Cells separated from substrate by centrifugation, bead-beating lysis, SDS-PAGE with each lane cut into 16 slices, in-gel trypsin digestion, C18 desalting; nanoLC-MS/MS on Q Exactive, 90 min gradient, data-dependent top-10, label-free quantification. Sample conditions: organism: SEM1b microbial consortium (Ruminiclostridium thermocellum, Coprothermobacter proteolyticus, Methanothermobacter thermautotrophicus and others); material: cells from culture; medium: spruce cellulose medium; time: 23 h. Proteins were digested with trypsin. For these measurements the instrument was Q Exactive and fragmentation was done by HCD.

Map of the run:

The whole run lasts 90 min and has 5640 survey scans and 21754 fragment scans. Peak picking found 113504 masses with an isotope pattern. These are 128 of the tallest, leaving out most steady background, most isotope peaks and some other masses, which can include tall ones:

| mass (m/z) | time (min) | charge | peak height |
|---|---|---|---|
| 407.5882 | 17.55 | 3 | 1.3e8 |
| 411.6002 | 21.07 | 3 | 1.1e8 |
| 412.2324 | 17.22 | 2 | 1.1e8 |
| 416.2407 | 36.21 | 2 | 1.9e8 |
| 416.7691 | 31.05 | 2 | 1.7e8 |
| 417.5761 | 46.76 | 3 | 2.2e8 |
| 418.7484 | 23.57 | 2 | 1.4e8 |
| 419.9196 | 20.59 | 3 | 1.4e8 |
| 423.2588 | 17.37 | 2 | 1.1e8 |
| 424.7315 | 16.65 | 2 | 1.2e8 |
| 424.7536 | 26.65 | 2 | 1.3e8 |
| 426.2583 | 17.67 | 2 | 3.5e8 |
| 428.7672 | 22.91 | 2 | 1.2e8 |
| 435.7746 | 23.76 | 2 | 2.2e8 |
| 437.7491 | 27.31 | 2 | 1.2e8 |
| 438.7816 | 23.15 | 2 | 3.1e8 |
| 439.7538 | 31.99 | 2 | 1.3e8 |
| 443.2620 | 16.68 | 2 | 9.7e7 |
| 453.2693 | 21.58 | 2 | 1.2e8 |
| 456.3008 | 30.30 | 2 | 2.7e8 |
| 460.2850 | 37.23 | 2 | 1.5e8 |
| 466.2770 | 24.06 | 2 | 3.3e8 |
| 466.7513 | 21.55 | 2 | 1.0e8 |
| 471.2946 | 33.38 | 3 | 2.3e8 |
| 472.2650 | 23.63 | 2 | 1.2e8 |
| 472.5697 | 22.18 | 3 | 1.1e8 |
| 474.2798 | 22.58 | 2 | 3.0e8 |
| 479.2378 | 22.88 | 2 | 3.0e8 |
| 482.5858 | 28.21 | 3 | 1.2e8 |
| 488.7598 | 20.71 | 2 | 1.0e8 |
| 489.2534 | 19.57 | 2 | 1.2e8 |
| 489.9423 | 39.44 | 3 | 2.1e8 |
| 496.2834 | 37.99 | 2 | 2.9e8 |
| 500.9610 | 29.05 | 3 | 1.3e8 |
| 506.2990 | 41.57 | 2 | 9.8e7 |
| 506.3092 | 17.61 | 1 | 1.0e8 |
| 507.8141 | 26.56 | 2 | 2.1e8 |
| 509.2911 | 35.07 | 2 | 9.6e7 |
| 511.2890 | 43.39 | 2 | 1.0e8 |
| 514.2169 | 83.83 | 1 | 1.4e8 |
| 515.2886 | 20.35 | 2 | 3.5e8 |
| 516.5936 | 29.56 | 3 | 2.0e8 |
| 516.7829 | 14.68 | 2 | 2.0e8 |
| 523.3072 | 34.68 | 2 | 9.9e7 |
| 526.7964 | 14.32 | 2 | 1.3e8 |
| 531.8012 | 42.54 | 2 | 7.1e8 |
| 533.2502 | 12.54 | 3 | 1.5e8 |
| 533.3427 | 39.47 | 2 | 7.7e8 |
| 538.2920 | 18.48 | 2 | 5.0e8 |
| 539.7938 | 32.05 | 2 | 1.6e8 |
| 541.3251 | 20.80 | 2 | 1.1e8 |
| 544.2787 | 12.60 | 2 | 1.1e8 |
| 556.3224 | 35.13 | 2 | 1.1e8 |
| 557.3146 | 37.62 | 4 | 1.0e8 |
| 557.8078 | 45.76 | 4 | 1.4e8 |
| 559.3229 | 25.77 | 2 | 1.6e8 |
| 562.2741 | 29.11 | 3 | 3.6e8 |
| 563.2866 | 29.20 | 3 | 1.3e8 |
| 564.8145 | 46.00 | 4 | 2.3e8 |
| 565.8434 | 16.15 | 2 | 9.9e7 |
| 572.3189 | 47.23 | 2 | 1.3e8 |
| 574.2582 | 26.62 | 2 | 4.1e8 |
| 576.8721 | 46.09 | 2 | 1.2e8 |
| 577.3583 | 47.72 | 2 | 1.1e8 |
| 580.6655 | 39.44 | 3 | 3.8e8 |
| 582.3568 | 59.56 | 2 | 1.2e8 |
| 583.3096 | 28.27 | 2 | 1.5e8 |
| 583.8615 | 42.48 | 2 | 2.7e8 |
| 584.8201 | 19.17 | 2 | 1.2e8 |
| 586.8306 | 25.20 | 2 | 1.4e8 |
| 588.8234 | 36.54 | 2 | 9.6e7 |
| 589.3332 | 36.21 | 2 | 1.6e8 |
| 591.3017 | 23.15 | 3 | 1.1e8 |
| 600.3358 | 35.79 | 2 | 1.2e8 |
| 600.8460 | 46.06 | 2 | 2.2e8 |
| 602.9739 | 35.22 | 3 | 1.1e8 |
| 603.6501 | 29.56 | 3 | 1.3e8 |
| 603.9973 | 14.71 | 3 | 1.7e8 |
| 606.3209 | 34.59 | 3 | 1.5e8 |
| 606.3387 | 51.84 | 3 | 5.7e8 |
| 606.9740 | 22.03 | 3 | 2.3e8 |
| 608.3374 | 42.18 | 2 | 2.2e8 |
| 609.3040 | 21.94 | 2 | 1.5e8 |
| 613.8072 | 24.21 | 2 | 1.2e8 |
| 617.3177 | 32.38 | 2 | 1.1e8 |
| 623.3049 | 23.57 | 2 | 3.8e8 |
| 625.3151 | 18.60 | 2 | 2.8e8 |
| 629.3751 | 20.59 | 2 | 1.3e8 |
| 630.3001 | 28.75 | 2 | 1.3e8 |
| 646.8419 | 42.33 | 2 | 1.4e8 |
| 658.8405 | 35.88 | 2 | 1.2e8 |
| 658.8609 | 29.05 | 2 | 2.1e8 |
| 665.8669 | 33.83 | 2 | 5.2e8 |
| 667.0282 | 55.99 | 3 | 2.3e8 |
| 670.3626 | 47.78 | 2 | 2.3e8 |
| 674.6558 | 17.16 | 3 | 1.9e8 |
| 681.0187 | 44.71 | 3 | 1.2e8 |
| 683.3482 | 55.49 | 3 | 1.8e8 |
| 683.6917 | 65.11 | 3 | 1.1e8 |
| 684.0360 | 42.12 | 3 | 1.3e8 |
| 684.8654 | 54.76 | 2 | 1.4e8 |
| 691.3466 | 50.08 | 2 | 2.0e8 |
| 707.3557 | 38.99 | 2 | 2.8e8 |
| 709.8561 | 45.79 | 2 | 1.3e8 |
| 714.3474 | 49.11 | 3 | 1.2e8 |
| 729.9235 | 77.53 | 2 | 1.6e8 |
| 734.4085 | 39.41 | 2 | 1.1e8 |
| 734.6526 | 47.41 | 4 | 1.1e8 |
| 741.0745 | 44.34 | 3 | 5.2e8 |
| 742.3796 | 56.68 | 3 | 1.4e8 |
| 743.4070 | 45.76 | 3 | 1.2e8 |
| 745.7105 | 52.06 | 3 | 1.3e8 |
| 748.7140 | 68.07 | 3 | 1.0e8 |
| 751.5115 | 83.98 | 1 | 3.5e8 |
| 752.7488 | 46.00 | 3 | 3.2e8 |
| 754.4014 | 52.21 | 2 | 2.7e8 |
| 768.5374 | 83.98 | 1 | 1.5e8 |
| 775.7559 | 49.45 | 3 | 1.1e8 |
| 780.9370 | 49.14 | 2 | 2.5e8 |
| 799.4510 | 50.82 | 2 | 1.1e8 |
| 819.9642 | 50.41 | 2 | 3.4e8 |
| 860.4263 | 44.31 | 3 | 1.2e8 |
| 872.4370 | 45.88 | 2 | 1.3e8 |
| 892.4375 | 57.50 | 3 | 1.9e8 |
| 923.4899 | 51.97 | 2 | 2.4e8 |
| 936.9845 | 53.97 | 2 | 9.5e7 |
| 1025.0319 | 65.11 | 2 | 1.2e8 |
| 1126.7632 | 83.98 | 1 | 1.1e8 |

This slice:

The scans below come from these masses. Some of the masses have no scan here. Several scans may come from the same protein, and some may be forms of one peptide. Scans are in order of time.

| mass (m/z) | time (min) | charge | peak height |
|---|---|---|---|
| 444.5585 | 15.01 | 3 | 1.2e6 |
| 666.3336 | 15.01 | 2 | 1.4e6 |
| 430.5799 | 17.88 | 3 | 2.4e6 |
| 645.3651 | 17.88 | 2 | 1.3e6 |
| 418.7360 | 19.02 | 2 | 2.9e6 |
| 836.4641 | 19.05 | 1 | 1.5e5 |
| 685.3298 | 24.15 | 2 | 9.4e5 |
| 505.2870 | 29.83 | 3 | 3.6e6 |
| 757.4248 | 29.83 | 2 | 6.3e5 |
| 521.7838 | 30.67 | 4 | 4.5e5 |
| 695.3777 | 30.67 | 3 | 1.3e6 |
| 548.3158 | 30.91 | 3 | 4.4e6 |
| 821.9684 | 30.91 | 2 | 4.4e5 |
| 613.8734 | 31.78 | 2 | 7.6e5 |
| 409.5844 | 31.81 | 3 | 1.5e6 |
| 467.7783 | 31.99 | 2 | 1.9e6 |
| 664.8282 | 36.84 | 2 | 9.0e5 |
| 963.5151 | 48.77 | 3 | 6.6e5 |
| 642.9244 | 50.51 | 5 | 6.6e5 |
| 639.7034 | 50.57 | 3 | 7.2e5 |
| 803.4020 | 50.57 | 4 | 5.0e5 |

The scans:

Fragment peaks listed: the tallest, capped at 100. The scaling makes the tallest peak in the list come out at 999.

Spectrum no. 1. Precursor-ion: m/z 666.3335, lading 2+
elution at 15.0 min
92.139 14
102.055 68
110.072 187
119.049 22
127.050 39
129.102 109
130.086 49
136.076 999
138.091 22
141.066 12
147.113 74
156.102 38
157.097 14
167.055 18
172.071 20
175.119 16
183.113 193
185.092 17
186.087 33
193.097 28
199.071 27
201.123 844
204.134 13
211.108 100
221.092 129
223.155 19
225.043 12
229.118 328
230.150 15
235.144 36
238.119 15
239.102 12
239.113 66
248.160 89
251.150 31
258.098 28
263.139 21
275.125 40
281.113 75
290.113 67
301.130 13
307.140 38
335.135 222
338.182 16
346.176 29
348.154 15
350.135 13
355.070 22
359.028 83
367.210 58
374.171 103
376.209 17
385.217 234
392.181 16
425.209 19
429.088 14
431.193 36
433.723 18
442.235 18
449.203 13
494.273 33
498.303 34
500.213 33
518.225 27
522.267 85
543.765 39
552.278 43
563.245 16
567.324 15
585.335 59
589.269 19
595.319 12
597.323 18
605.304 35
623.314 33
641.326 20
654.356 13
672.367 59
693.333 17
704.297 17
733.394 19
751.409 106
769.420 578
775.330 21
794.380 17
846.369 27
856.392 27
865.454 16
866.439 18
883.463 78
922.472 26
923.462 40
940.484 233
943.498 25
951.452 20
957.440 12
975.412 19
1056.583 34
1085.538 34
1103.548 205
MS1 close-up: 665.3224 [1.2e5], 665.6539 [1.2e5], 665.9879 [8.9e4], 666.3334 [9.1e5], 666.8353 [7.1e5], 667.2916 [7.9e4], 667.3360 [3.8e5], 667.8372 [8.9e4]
Top hit: EVYGNPSSLHTK
Reliability: 0.99
Alternative assignments: none
Labelled peaks:
* 147.113 = y1
* 248.160 = y2
* 385.217 = y3
* 498.303 = y4
* 585.335 = y5
* 672.367 = y6
* 769.420 = y7
* 883.463 = y8
* 442.235 = y8++
* 940.484 = y9
* 1103.548 = y10
* 552.278 = y10++
* 229.118 = b2
* 392.181 = b3
* 449.203 = b4
* 563.245 = b5
* 129.102 = y1-H2O
* 130.086 = y1-NH3
* 230.150 = y2-H2O
* 367.210 = y3-H2O
* 567.324 = y5-H2O
* 654.356 = y6-H2O
* 751.409 = y7-H2O
* 376.209 = y7-H2O++
* 865.454 = y8-H2O
* 866.439 = y8-NH3
* 433.723 = y8-NH3++
* 922.472 = y9-H2O
* 923.462 = y9-NH3
* 1085.538 = y10-H2O
* 543.765 = y10-NH3++
* 211.108 = b2-H2O
* 374.171 = b3-H2O
* 431.193 = b4-H2O
* 102.055 = a1
* 201.123 = a2
* 157.097 = internal-PS-CO
* 172.071 = internal-GN
* 185.092 = internal-PS
* 193.097 = internal-YG-CO
* 221.092 = internal-YG
* 223.155 = internal-LH-CO
* 235.144 = internal-VY-CO
* 239.113 = internal-HT
* 251.150 = internal-LH
* 263.139 = internal-VY
* 335.135 = internal-YGN
* 338.182 = internal-SLH
* 522.267 = internal-PSSLH
* 623.314 = internal-PSSLHT
* 110.072 = imm. H
* 136.076 = imm. Y

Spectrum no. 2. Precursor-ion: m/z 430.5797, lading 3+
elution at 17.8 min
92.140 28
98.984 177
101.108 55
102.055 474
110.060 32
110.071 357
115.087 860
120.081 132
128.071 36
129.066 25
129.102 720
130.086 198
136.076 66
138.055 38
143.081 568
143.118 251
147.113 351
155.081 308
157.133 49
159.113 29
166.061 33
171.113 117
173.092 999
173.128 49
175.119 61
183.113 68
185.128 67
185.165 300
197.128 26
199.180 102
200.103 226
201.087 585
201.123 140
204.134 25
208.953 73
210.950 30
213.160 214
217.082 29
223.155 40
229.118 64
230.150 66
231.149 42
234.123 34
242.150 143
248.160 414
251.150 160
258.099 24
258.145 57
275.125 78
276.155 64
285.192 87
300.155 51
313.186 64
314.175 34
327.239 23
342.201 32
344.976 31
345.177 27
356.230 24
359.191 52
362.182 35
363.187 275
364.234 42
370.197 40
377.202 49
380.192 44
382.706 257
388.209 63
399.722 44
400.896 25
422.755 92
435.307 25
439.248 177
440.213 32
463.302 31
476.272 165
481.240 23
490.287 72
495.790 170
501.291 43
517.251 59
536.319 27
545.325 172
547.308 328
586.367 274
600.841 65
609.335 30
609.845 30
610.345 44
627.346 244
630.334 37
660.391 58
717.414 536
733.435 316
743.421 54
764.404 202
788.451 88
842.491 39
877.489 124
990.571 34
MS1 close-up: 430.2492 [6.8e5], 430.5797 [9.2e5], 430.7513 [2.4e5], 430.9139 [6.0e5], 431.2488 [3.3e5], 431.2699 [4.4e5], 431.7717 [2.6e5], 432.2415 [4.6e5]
Top hit: AEVLLHHLETK
Reliability: 0.99
Alternative assignments: none
Labelled peaks:
* 147.113 = y1
* 248.160 = y2
* 377.202 = y3
* 490.287 = y4
* 627.346 = y5
* 314.175 = y5++
* 764.404 = y6
* 382.706 = y6++
* 877.489 = y7
* 439.248 = y7++
* 990.571 = y8
* 495.790 = y8++
* 545.325 = y9++
* 609.845 = y10++
* 201.087 = b2
* 300.155 = b3
* 129.102 = y1-H2O
* 130.086 = y1-NH3
* 230.150 = y2-H2O
* 359.191 = y3-H2O
* 609.335 = y5-H2O
* 536.319 = y9-H2O++
* 600.841 = y10-H2O++
* 173.092 = a2
* 342.201 = internal-EVL
* 362.182 = internal-HLE-H2O
* 364.234 = internal-LLH
* 380.192 = internal-HLE
* 388.209 = internal-LHH
* 463.302 = internal-VLLH
* 481.240 = internal-HLET
* 501.291 = internal-LLHH
* 517.251 = internal-HHLE
* 101.108 = imm. K
* 102.055 = imm. E
* 110.071 = imm. H
* 610.345 = y10++ isotope

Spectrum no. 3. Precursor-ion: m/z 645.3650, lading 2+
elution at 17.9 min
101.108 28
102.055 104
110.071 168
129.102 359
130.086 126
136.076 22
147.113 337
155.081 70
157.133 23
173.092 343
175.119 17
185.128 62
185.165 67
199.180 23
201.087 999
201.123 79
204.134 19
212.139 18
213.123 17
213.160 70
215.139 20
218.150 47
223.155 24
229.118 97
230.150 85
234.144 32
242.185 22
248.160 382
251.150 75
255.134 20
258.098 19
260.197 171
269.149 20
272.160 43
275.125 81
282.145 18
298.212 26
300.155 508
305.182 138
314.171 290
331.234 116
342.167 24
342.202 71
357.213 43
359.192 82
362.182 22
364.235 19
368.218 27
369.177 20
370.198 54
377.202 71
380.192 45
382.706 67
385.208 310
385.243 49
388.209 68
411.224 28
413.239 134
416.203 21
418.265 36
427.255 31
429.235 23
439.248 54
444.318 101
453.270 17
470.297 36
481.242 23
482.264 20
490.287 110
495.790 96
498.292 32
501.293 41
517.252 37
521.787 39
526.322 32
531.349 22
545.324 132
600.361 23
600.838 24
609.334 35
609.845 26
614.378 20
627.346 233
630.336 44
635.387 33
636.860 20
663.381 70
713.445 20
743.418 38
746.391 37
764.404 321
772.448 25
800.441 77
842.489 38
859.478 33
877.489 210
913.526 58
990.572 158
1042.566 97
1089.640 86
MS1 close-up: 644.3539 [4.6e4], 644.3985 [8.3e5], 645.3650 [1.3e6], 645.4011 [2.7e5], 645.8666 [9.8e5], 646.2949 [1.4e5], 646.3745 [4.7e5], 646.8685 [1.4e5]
Same neutral mass as scan 2, at another charge and at about the same time. Recurring here: scan 2's y6, y6++, y7, y7++, y8, y8++, y9++ and y10++.
Top hit: AEVLLHHLETK
Reliability: 0.99
Alternative assignments: none
Labelled peaks:
* 147.113 = y1
* 248.160 = y2
* 377.202 = y3
* 490.287 = y4
* 627.346 = y5
* 764.404 = y6
* 382.706 = y6++
* 877.489 = y7
* 439.248 = y7++
* 990.572 = y8
* 495.790 = y8++
* 1089.640 = y9
* 545.324 = y9++
* 609.845 = y10++
* 201.087 = b2
* 300.155 = b3
* 413.239 = b4
* 526.322 = b5
* 663.381 = b6
* 800.441 = b7
* 913.526 = b8
* 1042.566 = b9
* 521.787 = b9++
* 129.102 = y1-H2O
* 130.086 = y1-NH3
* 230.150 = y2-H2O
* 359.192 = y3-H2O
* 609.334 = y5-H2O
* 746.391 = y6-H2O
* 859.478 = y7-H2O
* 600.838 = y10-H2O++
* 282.145 = b3-H2O
* 173.092 = a2
* 272.160 = a3
* 385.243 = a4
* 635.387 = a6
* 772.448 = a7
* 185.165 = internal-VL-CO
* 201.123 = internal-EV-CO
* 213.160 = internal-VL
* 223.155 = internal-LH-CO
* 229.118 = internal-EV
* 251.150 = internal-LH
* 275.125 = internal-HH
* 342.202 = internal-EVL
* 362.182 = internal-HLE-H2O
* 364.235 = internal-LLH
* 380.192 = internal-HLE
* 388.209 = internal-LHH
* 481.242 = internal-HLET
* 501.293 = internal-LLHH
* 517.252 = internal-HHLE
* 101.108 = imm. K
* 102.055 = imm. E
* 110.071 = imm. H

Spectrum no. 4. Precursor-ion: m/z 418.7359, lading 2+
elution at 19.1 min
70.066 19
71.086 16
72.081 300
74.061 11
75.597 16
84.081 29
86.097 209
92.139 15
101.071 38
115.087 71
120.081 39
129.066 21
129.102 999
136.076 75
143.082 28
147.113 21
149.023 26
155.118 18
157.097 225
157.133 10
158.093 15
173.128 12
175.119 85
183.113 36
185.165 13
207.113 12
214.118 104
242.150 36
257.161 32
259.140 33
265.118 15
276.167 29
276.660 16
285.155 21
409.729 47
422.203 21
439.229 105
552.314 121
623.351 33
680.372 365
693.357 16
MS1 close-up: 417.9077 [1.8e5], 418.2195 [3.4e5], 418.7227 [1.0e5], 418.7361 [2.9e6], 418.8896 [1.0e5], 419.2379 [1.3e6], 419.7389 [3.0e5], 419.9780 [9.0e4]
Top hit: GVGALYTR
Reliability: 0.99
Alternative assignments: none
Labelled peaks:
* 175.119 = y1
* 276.167 = y2
* 439.229 = y3
* 552.314 = y4
* 276.660 = y4++
* 623.351 = y5
* 680.372 = y6
* 157.097 = b2
* 214.118 = b3
* 285.155 = b4
* 158.093 = y1-NH3
* 259.140 = y2-NH3
* 422.203 = y3-NH3
* 129.102 = a2
* 257.161 = a4
* 409.729 = precursor-H2O++
* 101.071 = internal-GA-CO
* 129.066 = internal-GA
* 242.150 = internal-GAL
* 265.118 = internal-YT
* 72.081 = imm. V
* 74.061 = imm. T
* 86.097 = imm. L/I
* 136.076 = imm. Y

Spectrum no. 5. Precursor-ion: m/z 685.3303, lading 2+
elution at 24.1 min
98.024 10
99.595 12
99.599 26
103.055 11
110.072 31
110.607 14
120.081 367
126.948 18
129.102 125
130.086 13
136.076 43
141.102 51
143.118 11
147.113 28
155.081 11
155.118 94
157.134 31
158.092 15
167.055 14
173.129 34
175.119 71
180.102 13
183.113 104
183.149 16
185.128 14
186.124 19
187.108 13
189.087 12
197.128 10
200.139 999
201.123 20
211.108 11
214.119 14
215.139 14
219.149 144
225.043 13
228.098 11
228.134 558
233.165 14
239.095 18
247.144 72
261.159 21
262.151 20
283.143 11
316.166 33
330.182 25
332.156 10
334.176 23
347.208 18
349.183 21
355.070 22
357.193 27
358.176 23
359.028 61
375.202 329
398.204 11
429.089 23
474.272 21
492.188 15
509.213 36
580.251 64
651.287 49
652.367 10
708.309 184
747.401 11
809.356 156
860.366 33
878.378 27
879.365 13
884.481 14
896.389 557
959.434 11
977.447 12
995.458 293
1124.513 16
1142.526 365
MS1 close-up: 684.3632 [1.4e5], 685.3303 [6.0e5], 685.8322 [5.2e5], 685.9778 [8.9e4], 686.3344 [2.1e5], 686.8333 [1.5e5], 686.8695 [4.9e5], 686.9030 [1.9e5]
Top hit: NIFVSTGAAC[+57.0215]SSR
Reliability: 0.99
Alternative assignments: none
Labelled peaks:
* 175.119 = y1
* 262.151 = y2
* 349.183 = y3
* 509.213 = y4
* 580.251 = y5
* 651.287 = y6
* 708.309 = y7
* 809.356 = y8
* 896.389 = y9
* 995.458 = y10
* 1142.526 = y11
* 228.134 = b2
* 375.202 = b3
* 474.272 = b4
* 158.092 = y1-NH3
* 332.156 = y3-NH3
* 492.188 = y4-NH3
* 878.378 = y9-H2O
* 879.365 = y9-NH3
* 977.447 = y10-H2O
* 1124.513 = y11-H2O
* 211.108 = b2-NH3
* 357.193 = b3-H2O
* 358.176 = b3-NH3
* 200.139 = a2
* 347.208 = a3
* 187.108 = internal-VS
* 189.087 = internal-ST
* 219.149 = internal-FV-CO
* 233.165 = internal-IF-CO
* 247.144 = internal-FV
* 261.159 = internal-IF
* 316.166 = internal-FVS-H2O
* 334.176 = internal-FVS
* 120.081 = imm. F

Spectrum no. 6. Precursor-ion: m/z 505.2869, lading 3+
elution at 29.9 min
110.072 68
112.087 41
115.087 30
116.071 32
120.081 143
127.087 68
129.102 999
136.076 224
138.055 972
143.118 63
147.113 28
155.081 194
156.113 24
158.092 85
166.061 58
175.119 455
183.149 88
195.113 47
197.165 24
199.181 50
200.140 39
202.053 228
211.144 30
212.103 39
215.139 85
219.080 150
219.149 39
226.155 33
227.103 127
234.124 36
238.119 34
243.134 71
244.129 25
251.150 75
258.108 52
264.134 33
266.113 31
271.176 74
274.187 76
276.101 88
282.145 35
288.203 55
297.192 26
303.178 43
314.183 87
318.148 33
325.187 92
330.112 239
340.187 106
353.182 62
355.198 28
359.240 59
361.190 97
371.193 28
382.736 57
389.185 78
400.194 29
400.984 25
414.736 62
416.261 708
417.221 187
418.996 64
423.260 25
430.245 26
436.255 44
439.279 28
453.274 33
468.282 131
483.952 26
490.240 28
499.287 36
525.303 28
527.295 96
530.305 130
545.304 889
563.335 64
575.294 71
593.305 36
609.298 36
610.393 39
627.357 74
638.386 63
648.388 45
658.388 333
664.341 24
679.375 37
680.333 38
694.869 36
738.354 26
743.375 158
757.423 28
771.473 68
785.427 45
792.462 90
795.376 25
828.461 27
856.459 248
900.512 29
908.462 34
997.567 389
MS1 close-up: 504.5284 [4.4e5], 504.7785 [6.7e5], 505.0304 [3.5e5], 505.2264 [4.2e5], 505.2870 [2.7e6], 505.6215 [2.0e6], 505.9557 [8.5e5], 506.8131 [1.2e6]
Top hit: AM[+15.9949]GIKPEIIEGAIR
Reliability: 0.99
Alternative assignments: none
Labelled peaks:
* 175.119 = y1
* 288.203 = y2
* 359.240 = y3
* 416.261 = y4
* 545.304 = y5
* 658.388 = y6
* 771.473 = y7
* 900.512 = y8
* 997.567 = y9
* 499.287 = y9++
* 563.335 = y10++
* 648.388 = y12++
* 219.080 = b2
* 276.101 = b3
* 389.185 = b4
* 743.375 = b7
* 856.459 = b8
* 158.092 = y1-NH3
* 271.176 = y2-NH3
* 527.295 = y5-H2O
* 155.081 = b2-CH4SO
* 212.103 = b3-CH4SO
* 325.187 = b4-CH4SO
* 679.375 = b7-CH4SO
* 792.462 = b8-CH4SO
* 361.190 = a4
* 828.461 = a8
* 483.952 = precursor-CH4SO+++
* 757.423 = precursor++
* 258.108 = internal-EGA
* 318.148 = internal-M[+15.9949]GI
* 340.187 = internal-PEI
* 355.198 = internal-KPE
* 371.193 = internal-IEGA
* 453.274 = internal-PEII
* 468.282 = internal-IKPE
* 112.087 = imm. R-NH3

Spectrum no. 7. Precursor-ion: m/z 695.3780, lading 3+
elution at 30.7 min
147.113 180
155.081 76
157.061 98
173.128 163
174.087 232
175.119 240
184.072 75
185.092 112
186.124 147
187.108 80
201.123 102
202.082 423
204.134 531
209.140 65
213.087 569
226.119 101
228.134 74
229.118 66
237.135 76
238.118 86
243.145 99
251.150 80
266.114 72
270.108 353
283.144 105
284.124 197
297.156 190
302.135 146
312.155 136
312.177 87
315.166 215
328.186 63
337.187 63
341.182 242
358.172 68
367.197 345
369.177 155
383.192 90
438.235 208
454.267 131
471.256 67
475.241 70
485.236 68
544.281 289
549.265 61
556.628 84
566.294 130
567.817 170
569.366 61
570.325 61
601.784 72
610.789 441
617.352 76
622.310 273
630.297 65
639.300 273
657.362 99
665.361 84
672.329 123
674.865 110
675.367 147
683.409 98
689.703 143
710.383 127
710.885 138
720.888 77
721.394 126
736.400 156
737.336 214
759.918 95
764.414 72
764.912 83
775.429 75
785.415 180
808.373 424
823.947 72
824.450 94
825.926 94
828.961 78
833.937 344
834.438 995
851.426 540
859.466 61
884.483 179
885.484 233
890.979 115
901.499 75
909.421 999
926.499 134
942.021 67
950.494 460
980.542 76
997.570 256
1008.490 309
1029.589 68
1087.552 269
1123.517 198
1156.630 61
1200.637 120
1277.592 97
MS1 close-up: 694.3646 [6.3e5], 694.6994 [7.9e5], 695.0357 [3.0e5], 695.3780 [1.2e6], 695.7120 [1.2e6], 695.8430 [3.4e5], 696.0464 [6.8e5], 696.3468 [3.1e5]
Top hit: NSINKDIVLHVDAVQAYGK
Reliability: 0.99
Alternative assignments: none
Labelled peaks:
* 147.113 = y1
* 204.134 = y2
* 367.197 = y3
* 438.235 = y4
* 566.294 = y5
* 665.361 = y6
* 736.400 = y7
* 851.426 = y8
* 950.494 = y9
* 1087.552 = y10
* 544.281 = y10++
* 1200.637 = y11
* 764.414 = y14++
* 885.484 = y16++
* 942.021 = y17++
* 657.362 = y18+++
* 202.082 = b2
* 315.166 = b3
* 672.329 = b6
* 785.415 = b7
* 884.483 = b8
* 997.570 = b9
* 567.817 = b10++
* 617.352 = b11++
* 674.865 = b12++
* 710.383 = b13++
* 759.918 = b14++
* 823.947 = b15++
* 859.466 = b16++
* 186.124 = y2-H2O
* 187.108 = y2-NH3
* 549.265 = y5-NH3
* 184.072 = b2-H2O
* 297.156 = b3-H2O
* 980.542 = b9-NH3
* 174.087 = a2
* 689.703 = precursor-NH3+++
* 328.186 = internal-DIV
* 358.172 = internal-NKD
* 471.256 = internal-INKD
* 675.367 = b12++ isotope
* 710.885 = b13++ isotope
* 764.912 = y14++ isotope
* 824.450 = b15++ isotope

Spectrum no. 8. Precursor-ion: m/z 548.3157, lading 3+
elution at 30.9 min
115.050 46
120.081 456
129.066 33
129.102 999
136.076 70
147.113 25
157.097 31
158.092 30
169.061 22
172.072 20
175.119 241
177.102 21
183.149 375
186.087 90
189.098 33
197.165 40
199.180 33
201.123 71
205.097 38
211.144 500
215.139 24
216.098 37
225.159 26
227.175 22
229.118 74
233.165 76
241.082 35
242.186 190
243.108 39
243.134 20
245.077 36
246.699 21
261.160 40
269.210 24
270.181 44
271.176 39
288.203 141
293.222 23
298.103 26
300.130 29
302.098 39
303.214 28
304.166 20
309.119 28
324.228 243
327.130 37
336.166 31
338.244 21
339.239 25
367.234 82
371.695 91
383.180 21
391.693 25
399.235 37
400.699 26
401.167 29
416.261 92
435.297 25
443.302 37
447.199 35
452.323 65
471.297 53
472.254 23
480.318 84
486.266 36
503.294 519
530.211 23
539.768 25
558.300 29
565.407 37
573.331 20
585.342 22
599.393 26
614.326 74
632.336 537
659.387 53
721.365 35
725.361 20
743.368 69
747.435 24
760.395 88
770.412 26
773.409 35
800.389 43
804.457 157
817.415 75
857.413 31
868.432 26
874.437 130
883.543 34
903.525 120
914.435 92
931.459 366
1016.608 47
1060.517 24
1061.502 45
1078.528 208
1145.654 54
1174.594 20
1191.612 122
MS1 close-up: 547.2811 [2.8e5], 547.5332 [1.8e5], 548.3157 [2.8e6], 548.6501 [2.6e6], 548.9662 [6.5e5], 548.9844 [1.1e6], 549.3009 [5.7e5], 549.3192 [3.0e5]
Top hit: LKPIIFGGGQESQLR
Reliability: 0.98
Alternative assignments: none
Labelled peaks:
* 175.119 = y1
* 288.203 = y2
* 416.261 = y3
* 503.294 = y4
* 632.336 = y5
* 760.395 = y6
* 817.415 = y7
* 874.437 = y8
* 931.459 = y9
* 1078.528 = y10
* 539.768 = y10++
* 1191.612 = y11
* 242.186 = b2
* 339.239 = b3
* 452.323 = b4
* 565.407 = b5
* 883.543 = b9
* 158.092 = y1-NH3
* 271.176 = y2-NH3
* 399.235 = y3-NH3
* 486.266 = y4-NH3
* 614.326 = y5-H2O
* 743.368 = y6-NH3
* 371.695 = y6-H2O++
* 800.389 = y7-NH3
* 400.699 = y7-NH3++
* 857.413 = y8-NH3
* 914.435 = y9-NH3
* 1060.517 = y10-H2O
* 1061.502 = y10-NH3
* 1174.594 = y11-NH3
* 225.159 = b2-NH3
* 435.297 = b4-NH3
* 115.050 = internal-GG
* 172.072 = internal-GGG
* 177.102 = internal-FG-CO
* 183.149 = internal-PI-CO
* 186.087 = internal-GQ
* 199.180 = internal-II-CO
* 205.097 = internal-FG
* 211.144 = internal-PI
* 216.098 = internal-SQ
* 227.175 = internal-II
* 233.165 = internal-IF-CO
* 243.108 = internal-GGQ
* 261.160 = internal-IF
* 300.130 = internal-GGGQ
* 324.228 = internal-PII
* 471.297 = internal-PIIF
* 585.342 = internal-PIIFGG
* 120.081 = imm. F

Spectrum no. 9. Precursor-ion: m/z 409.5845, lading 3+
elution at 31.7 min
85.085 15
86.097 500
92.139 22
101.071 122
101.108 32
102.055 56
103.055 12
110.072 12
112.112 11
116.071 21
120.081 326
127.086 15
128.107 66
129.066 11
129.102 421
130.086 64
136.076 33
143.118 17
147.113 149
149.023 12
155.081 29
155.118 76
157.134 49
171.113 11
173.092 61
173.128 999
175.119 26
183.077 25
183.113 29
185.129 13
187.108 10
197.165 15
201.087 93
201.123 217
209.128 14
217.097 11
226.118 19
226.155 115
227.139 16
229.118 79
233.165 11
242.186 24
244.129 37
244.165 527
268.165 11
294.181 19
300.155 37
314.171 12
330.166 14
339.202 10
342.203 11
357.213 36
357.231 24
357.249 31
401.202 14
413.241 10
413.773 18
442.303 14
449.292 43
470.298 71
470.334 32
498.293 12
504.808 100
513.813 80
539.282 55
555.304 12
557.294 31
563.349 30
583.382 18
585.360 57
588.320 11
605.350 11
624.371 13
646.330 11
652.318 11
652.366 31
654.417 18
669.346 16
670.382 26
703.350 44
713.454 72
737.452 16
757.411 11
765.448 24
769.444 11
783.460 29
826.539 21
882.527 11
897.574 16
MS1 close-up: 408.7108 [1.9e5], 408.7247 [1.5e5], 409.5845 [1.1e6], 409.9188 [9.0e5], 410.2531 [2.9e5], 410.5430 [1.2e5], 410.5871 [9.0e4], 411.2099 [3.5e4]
Top hit: TVEAIKDILPK
Reliability: 0.99
Alternative assignments: none
Labelled peaks:
* 147.113 = y1
* 244.165 = y2
* 357.249 = y3
* 470.334 = y4
* 585.360 = y5
* 713.454 = y6
* 357.231 = y6++
* 826.539 = y7
* 413.773 = y7++
* 897.574 = y8
* 449.292 = y8++
* 513.813 = y9++
* 563.349 = y10++
* 201.123 = b2
* 330.166 = b3
* 401.202 = b4
* 757.411 = b7
* 129.102 = y1-H2O
* 130.086 = y1-NH3
* 226.155 = y2-H2O
* 227.139 = y2-NH3
* 504.808 = y9-H2O++
* 183.113 = b2-H2O
* 624.371 = b6-H2O
* 173.128 = a2
* 157.134 = internal-AI-CO
* 173.092 = internal-EA-CO
* 183.077 = internal-EA-H2O
* 185.129 = internal-AI
* 201.087 = internal-EA
* 229.118 = internal-VE
* 242.186 = internal-IK
* 244.129 = internal-KD
* 300.155 = internal-VEA
* 314.171 = internal-EAI
* 342.203 = internal-DIL
* 357.213 = internal-IKD
* 413.241 = internal-VEAI
* 470.298 = internal-IKDI
* 86.097 = imm. L/I
* 101.108 = imm. K
* 102.055 = imm. E

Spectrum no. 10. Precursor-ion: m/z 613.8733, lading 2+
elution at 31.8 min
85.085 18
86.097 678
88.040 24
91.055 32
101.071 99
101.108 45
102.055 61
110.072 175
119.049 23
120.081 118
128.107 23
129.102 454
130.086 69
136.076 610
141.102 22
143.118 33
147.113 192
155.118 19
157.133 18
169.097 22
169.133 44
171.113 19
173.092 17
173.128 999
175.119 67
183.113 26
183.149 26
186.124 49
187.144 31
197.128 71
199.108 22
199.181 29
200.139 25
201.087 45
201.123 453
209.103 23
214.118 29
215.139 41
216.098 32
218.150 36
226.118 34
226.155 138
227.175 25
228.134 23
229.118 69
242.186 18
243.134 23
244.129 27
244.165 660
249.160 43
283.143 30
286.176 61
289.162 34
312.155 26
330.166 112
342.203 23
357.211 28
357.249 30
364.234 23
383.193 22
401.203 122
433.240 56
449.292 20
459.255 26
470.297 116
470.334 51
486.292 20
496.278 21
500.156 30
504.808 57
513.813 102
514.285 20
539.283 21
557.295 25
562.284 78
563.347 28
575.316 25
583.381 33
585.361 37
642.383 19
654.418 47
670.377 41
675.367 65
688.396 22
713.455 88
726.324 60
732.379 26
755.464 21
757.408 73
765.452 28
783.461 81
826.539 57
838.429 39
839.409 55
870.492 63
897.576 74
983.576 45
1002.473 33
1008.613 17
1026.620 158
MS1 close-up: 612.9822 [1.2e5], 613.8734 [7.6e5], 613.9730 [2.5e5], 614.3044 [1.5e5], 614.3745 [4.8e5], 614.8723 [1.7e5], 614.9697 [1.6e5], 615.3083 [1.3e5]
The same neutral mass as scan 9, in a different charge state and at about the same time. The peaks in common include scan 9's y4, y5, y6, y7, y8, y8++, y9++ and y10++.
Top hit: TVEAIKDILPK
Reliability: 0.99
Alternative assignments: none
Labelled peaks:
* 147.113 = y1
* 244.165 = y2
* 357.249 = y3
* 470.334 = y4
* 585.361 = y5
* 713.455 = y6
* 826.539 = y7
* 897.576 = y8
* 449.292 = y8++
* 1026.620 = y9
* 513.813 = y9++
* 563.347 = y10++
* 201.123 = b2
* 330.166 = b3
* 401.203 = b4
* 514.285 = b5
* 642.383 = b6
* 757.408 = b7
* 870.492 = b8
* 983.576 = b9
* 129.102 = y1-H2O
* 130.086 = y1-NH3
* 226.155 = y2-H2O
* 1008.613 = y9-H2O
* 504.808 = y9-H2O++
* 183.113 = b2-H2O
* 312.155 = b3-H2O
* 383.193 = b4-H2O
* 496.278 = b5-H2O
* 173.128 = a2
* 486.292 = a5
* 173.092 = internal-EA-CO
* 199.181 = internal-IL-CO
* 201.087 = internal-EA
* 227.175 = internal-IL
* 229.118 = internal-VE
* 242.186 = internal-IK
* 244.129 = internal-KD
* 342.203 = internal-DIL
* 357.211 = internal-IKD
* 470.297 = internal-IKDI
* 86.097 = imm. L/I
* 88.040 = imm. D
* 101.108 = imm. K
* 102.055 = imm. E

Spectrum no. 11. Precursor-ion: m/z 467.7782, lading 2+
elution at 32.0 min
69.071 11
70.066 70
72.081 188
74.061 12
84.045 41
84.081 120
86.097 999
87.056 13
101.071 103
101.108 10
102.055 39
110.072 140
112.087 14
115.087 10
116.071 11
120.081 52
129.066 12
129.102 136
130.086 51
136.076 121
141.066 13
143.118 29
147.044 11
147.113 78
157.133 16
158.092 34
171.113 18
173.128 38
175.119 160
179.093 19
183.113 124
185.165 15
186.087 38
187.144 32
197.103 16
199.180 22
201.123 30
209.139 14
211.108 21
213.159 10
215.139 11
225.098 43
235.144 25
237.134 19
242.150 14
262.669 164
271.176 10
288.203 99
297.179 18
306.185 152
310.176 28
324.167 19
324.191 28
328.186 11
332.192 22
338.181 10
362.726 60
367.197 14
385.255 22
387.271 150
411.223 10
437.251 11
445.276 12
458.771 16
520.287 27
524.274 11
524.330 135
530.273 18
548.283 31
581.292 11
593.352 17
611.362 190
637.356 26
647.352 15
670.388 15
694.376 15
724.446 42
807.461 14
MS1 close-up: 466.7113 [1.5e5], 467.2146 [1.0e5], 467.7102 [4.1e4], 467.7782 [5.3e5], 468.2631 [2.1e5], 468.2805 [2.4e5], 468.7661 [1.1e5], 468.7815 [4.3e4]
Top hit: [-17.0265]-QVLSHVLR
Reliability: 0.99
Alternative assignments: none
Labelled peaks:
* 175.119 = y1
* 288.203 = y2
* 387.271 = y3
* 524.330 = y4
* 262.669 = y4++
* 611.362 = y5
* 306.185 = y5++
* 724.446 = y6
* 362.726 = y6++
* 211.108 = b2
* 324.191 = b3
* 411.223 = b4
* 548.283 = b5
* 647.352 = b6
* 158.092 = y1-NH3
* 271.176 = y2-NH3
* 593.352 = y5-H2O
* 297.179 = y5-H2O++
* 530.273 = b5-H2O
* 84.045 = a1
* 183.113 = a2
* 520.287 = a5
* 458.771 = precursor-H2O++
* 173.128 = internal-LS-CO
* 185.165 = internal-VL-CO
* 197.103 = internal-SH-CO
* 201.123 = internal-LS
* 209.139 = internal-HV-CO
* 213.159 = internal-VL
* 225.098 = internal-SH
* 237.134 = internal-HV
* 324.167 = internal-SHV
* 338.181 = internal-LSH
* 437.251 = internal-VLSH
* 72.081 = imm. V
* 86.097 = imm. L/I
* 101.071 = imm. Q
* 110.072 = imm. H
* 112.087 = imm. R-NH3

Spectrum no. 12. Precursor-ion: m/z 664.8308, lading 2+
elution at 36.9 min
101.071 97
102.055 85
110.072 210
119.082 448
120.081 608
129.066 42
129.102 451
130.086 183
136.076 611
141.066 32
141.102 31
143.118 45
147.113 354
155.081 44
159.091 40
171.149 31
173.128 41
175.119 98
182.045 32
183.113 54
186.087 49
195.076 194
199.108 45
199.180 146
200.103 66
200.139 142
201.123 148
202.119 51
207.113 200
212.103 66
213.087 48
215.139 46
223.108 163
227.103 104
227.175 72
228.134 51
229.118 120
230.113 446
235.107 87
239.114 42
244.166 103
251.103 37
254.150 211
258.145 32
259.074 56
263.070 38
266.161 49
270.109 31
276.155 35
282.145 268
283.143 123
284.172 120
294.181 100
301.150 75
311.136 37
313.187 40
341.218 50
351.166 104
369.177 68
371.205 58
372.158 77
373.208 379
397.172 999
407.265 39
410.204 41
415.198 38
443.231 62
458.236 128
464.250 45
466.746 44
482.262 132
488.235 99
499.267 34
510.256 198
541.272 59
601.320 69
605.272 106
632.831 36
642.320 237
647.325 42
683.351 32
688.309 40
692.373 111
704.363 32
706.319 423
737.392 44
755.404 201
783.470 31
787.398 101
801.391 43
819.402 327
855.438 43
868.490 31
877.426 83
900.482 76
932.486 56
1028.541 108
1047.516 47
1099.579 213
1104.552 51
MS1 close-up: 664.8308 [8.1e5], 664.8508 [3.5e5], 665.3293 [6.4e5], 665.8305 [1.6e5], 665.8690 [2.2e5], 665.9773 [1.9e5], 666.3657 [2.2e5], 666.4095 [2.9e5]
Top hit: [-17.0265]-QGIDLLTM[+15.9949]SSHK
Reliability: 0.98
Alternative assignments: none
Labelled peaks:
* 147.113 = y1
* 284.172 = y2
* 371.205 = y3
* 458.236 = y4
* 605.272 = y5
* 706.319 = y6
* 819.402 = y7
* 410.204 = y7++
* 932.486 = y8
* 466.746 = y8++
* 1047.516 = y9
* 282.145 = b3
* 397.172 = b4
* 510.256 = b5
* 129.102 = y1-H2O
* 130.086 = y1-NH3
* 266.161 = y2-H2O
* 541.272 = y5-CH4SO
* 642.320 = y6-CH4SO
* 688.309 = y6-H2O
* 755.404 = y7-CH4SO
* 801.391 = y7-H2O
* 868.490 = y8-CH4SO
* 141.066 = a2
* 254.150 = a3
* 369.177 = a4
* 482.262 = a5
* 632.831 = precursor-CH4SO++
* 101.071 = imm. Q
* 110.072 = imm. H

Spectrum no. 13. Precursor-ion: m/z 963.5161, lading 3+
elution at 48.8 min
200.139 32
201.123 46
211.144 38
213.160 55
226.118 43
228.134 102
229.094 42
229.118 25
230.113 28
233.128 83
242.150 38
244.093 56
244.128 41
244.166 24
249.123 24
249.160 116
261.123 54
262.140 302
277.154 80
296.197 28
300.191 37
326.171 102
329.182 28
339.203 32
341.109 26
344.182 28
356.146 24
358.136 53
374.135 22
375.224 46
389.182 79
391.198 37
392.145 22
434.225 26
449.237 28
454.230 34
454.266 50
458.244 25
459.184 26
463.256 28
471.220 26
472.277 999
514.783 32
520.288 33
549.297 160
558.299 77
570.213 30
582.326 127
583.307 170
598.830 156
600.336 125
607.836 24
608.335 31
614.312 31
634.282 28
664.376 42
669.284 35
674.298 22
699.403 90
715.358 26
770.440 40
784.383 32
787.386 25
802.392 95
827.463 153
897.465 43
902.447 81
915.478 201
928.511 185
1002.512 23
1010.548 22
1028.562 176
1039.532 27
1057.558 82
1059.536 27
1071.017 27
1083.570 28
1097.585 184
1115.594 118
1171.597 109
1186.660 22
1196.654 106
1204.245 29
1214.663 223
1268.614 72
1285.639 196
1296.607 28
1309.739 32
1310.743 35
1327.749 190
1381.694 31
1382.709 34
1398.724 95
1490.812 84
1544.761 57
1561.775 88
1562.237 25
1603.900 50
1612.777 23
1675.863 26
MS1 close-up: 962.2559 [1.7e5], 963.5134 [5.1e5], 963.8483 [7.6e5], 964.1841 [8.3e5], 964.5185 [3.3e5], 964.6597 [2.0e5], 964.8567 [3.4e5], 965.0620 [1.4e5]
Top hit: KINEETSLISVIYINNETGAVQPIDK
Reliability: 0.99
Alternative assignments: none
Labelled peaks:
* 262.140 = y2
* 375.224 = y3
* 472.277 = y4
* 600.336 = y5
* 699.403 = y6
* 770.440 = y7
* 827.463 = y8
* 928.511 = y9
* 1057.558 = y10
* 1171.597 = y11
* 1285.639 = y12
* 1398.724 = y13
* 1561.775 = y14
* 614.312 = b5
* 715.358 = b6
* 802.392 = b7
* 915.478 = b8
* 458.244 = b8++
* 1028.562 = b9
* 514.783 = b9++
* 1115.594 = b10
* 558.299 = b10++
* 1214.663 = b11
* 607.836 = b11++
* 1327.749 = b12
* 664.376 = b12++
* 1490.812 = b13
* 1603.900 = b14
* 244.128 = y2-H2O
* 454.266 = y4-H2O
* 582.326 = y5-H2O
* 583.307 = y5-NH3
* 1039.532 = y10-H2O
* 1268.614 = y12-NH3
* 1381.694 = y13-NH3
* 1544.761 = y14-NH3
* 339.203 = b3-NH3
* 784.383 = b7-H2O
* 897.465 = b8-H2O
* 449.237 = b8-H2O++
* 1010.548 = b9-H2O
* 1097.585 = b10-H2O
* 549.297 = b10-H2O++
* 1196.654 = b11-H2O
* 598.830 = b11-H2O++
* 1309.739 = b12-H2O
* 1186.660 = a11
* 200.139 = internal-IN-CO
* 201.123 = internal-SL
* 211.144 = internal-PI
* 213.160 = internal-VI
* 226.118 = internal-QP
* 228.134 = internal-IN
* 229.094 = internal-NN
* 229.118 = internal-ID
* 230.113 = internal-TGA
* 244.093 = internal-NE
* 249.160 = internal-IY-CO
* 277.154 = internal-IY
* 300.191 = internal-ISV
* 326.171 = internal-PID
* 329.182 = internal-TGAV
* 358.136 = internal-NNE
* 391.198 = internal-YIN
* 454.230 = internal-QPID
* 459.184 = internal-NNET
* 463.256 = internal-SVIY
* 471.220 = internal-INNE
* 608.335 = b11++ isotope
* 1310.743 = b12-H2O isotope
* 1382.709 = y13-NH3 isotope

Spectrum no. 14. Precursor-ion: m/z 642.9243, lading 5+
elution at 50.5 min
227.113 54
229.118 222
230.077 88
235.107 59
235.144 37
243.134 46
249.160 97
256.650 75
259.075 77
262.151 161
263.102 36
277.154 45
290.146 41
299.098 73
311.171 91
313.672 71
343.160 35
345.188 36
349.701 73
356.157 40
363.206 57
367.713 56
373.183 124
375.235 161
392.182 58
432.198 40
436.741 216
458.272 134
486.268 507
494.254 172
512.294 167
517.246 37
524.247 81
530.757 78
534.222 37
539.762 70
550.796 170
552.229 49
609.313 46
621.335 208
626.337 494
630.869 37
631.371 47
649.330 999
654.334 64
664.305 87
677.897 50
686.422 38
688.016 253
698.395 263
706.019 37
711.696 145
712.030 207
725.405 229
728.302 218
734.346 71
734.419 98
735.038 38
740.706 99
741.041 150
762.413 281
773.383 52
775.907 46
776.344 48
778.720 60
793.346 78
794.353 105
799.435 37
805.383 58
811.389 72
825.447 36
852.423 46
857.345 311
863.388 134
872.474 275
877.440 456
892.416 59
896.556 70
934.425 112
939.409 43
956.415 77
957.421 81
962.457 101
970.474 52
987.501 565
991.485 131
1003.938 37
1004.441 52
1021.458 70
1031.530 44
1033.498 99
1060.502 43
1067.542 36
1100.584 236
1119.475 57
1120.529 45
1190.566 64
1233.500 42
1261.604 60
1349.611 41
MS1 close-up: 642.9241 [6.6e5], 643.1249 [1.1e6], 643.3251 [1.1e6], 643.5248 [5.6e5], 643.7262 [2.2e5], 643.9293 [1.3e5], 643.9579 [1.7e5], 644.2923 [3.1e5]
Top hit: SREIYLDNSATTRPYDEVIDFVNHISR
Reliability: 0.99
Alternative assignments: none
Labelled peaks:
* 262.151 = y2
* 375.235 = y3
* 512.294 = y4
* 256.650 = y4++
* 626.337 = y5
* 313.672 = y5++
* 725.405 = y6
* 363.206 = y6++
* 872.474 = y7
* 436.741 = y7++
* 987.501 = y8
* 494.254 = y8++
* 1100.584 = y9
* 550.796 = y9++
* 852.423 = y14++
* 654.334 = y16+++
* 1031.530 = y17++
* 688.016 = y17+++
* 711.696 = y18+++
* 740.706 = y19+++
* 778.720 = y20+++
* 373.183 = b3
* 486.268 = b4
* 649.330 = b5
* 762.413 = b6
* 877.440 = b7
* 991.485 = b8
* 539.762 = b9++
* 609.313 = y5-NH3
* 970.474 = y8-NH3
* 227.113 = b2-NH3
* 356.157 = b3-NH3
* 1060.502 = b9-H2O
* 530.757 = b9-H2O++
* 345.188 = a3
* 458.272 = a4
* 621.335 = a5
* 734.419 = a6
* 229.118 = internal-LD
* 230.077 = internal-DN
* 235.107 = internal-DF-CO
* 243.134 = internal-EI
* 249.160 = internal-IY-CO
* 263.102 = internal-DF
* 277.154 = internal-IY
* 343.160 = internal-LDN
* 392.182 = internal-YLD
* 712.030 = y18+++ isotope
* 741.041 = y19+++ isotope

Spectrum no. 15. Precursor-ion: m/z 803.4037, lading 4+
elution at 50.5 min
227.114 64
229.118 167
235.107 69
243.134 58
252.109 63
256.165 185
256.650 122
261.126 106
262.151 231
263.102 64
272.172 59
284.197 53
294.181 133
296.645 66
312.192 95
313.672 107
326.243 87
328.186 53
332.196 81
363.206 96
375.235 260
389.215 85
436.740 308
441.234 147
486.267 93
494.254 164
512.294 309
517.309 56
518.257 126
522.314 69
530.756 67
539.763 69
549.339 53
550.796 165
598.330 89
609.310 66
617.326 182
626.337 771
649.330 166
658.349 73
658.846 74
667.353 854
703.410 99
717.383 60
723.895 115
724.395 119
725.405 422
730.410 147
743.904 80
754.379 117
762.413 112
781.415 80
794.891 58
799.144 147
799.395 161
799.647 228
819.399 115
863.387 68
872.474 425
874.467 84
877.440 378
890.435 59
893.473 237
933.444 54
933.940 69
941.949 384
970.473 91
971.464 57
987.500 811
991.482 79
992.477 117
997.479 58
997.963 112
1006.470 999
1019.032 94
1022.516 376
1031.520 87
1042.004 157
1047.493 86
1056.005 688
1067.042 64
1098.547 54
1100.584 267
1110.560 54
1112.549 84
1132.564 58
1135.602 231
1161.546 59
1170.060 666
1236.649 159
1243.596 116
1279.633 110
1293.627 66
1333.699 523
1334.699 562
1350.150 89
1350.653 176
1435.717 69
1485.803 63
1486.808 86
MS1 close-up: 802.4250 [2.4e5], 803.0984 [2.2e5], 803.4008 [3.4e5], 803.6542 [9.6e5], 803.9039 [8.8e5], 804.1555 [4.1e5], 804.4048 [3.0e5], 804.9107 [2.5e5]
Same neutral mass as scan 14, in a different charge state and at about the same time. Recurring here: that scan's y6++, y7, y7++, y8, y8++, y9, y9++ and y17++.
Top hit: SREIYLDNSATTRPYDEVIDFVNHISR
Reliability: 0.99
Alternative assignments: none
Labelled peaks:
* 262.151 = y2
* 375.235 = y3
* 512.294 = y4
* 256.650 = y4++
* 626.337 = y5
* 313.672 = y5++
* 725.405 = y6
* 363.206 = y6++
* 872.474 = y7
* 436.740 = y7++
* 987.500 = y8
* 494.254 = y8++
* 1100.584 = y9
* 550.796 = y9++
* 1031.520 = y17++
* 1067.042 = y18++
* 1110.560 = y19++
* 486.267 = b4
* 649.330 = b5
* 762.413 = b6
* 877.440 = b7
* 991.482 = b8
* 539.763 = b9++
* 754.379 = b13++
* 941.949 = b16++
* 1006.470 = b17++
* 1056.005 = b18++
* 1112.549 = b19++
* 1170.060 = b20++
* 1243.596 = b21++
* 1350.150 = b23++
* 609.310 = y5-NH3
* 970.473 = y8-NH3
* 794.891 = y13-H2O++
* 1022.516 = y17-H2O++
* 227.114 = b2-NH3
* 530.756 = b9-H2O++
* 933.444 = b16-NH3++
* 997.963 = b17-NH3++
* 1047.493 = b18-NH3++
* 1161.546 = b20-NH3++
* 799.144 = precursor-NH3++++
* 229.118 = internal-LD
* 235.107 = internal-DF-CO
* 243.134 = internal-EI
* 252.109 = internal-NH
* 263.102 = internal-DF
* 328.186 = internal-VID
* 799.395 = precursor-NH3++++ isotope
* 799.647 = precursor-NH3++++ 2nd isotope
* 933.940 = b16-NH3++ isotope
* 1350.653 = b23++ isotope

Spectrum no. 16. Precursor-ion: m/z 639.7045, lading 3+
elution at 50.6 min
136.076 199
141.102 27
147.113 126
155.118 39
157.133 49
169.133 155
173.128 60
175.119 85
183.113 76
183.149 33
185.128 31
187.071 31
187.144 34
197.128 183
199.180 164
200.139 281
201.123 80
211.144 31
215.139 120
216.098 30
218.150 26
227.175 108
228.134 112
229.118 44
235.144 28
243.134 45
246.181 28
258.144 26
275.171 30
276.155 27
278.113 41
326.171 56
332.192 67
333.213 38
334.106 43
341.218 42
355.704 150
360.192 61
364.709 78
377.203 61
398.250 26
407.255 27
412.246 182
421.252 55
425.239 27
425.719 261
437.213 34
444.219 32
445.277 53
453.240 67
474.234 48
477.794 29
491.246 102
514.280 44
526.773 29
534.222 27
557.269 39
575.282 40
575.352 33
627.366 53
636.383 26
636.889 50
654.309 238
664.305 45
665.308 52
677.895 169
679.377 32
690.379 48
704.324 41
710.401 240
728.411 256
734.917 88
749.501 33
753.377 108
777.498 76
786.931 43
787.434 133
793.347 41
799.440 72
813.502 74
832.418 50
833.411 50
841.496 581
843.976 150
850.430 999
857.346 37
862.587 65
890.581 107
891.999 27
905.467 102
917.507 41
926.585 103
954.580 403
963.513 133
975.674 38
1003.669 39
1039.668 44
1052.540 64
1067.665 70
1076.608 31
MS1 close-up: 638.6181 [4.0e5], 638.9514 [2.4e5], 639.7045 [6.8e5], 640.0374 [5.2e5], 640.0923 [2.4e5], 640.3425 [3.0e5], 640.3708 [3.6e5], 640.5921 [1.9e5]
Top hit: no reliable match

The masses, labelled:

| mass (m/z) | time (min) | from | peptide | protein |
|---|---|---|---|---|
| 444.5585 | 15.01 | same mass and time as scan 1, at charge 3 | EVYGNPSSLHTK | cysteine desulfurase (A3DEB7) |
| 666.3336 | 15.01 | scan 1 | EVYGNPSSLHTK | cysteine desulfurase (A3DEB7) |
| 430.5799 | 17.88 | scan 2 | AEVLLHHLETK | cysteine desulfurase (A3DEB7) |
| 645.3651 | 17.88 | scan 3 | AEVLLHHLETK | cysteine desulfurase (A3DEB7) |
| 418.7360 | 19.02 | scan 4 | GVGALYTR | cysteine desulfurase (A3DEB7) |
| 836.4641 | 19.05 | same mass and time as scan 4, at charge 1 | GVGALYTR | cysteine desulfurase (A3DEB7) |
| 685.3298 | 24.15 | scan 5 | NIFVSTGAAC[+57.0215]SSR | cysteine desulfurase (A3DEB7) |
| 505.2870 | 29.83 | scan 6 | AM[+15.9949]GIKPEIIEGAIR | cysteine desulfurase (A3DEB7) |
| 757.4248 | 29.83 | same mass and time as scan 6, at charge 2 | AM[+15.9949]GIKPEIIEGAIR | cysteine desulfurase (A3DEB7) |
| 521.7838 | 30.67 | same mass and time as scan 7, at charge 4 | NSINKDIVLHVDAVQAYGK | cysteine desulfurase (A3DEB7) |
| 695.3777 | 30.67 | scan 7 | NSINKDIVLHVDAVQAYGK | cysteine desulfurase (A3DEB7) |
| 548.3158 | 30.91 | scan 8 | LKPIIFGGGQESQLR | cysteine desulfurase (A3DEB7) |
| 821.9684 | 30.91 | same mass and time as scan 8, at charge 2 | LKPIIFGGGQESQLR | cysteine desulfurase (A3DEB7) |
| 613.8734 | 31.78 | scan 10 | TVEAIKDILPK | cysteine desulfurase (A3DEB7) |
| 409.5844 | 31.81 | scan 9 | TVEAIKDILPK | cysteine desulfurase (A3DEB7) |
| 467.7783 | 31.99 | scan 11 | [-17.0265]-QVLSHVLR | cysteine desulfurase (A3DEB7) |
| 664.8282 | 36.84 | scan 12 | [-17.0265]-QGIDLLTM[+15.9949]SSHK | cysteine desulfurase (A3DEB7) |
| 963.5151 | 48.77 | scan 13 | KINEETSLISVIYINNETGAVQPIDK | cysteine desulfurase (A3DEB7) |
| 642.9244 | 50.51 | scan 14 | SREIYLDNSATTRPYDEVIDFVNHISR | cysteine desulfurase (A3DEB7) |
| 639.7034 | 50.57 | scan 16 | not assigned | - |
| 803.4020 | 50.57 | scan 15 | SREIYLDNSATTRPYDEVIDFVNHISR | cysteine desulfurase (A3DEB7) |

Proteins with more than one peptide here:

- Scans 1, 2, 3, 4, 5, 6, 7, 8, 9, 10, 11, 12, 13, 14 and 15: 12 peptides of cysteine desulfurase (Cthe_1064, A3DEB7, Acetivibrio thermocellus). These scans cover residues 2-40, 137-162, 168-186, 194-205, 211-218, 223-237, 307-330, 332-353 and 368-378 of its 387 residues.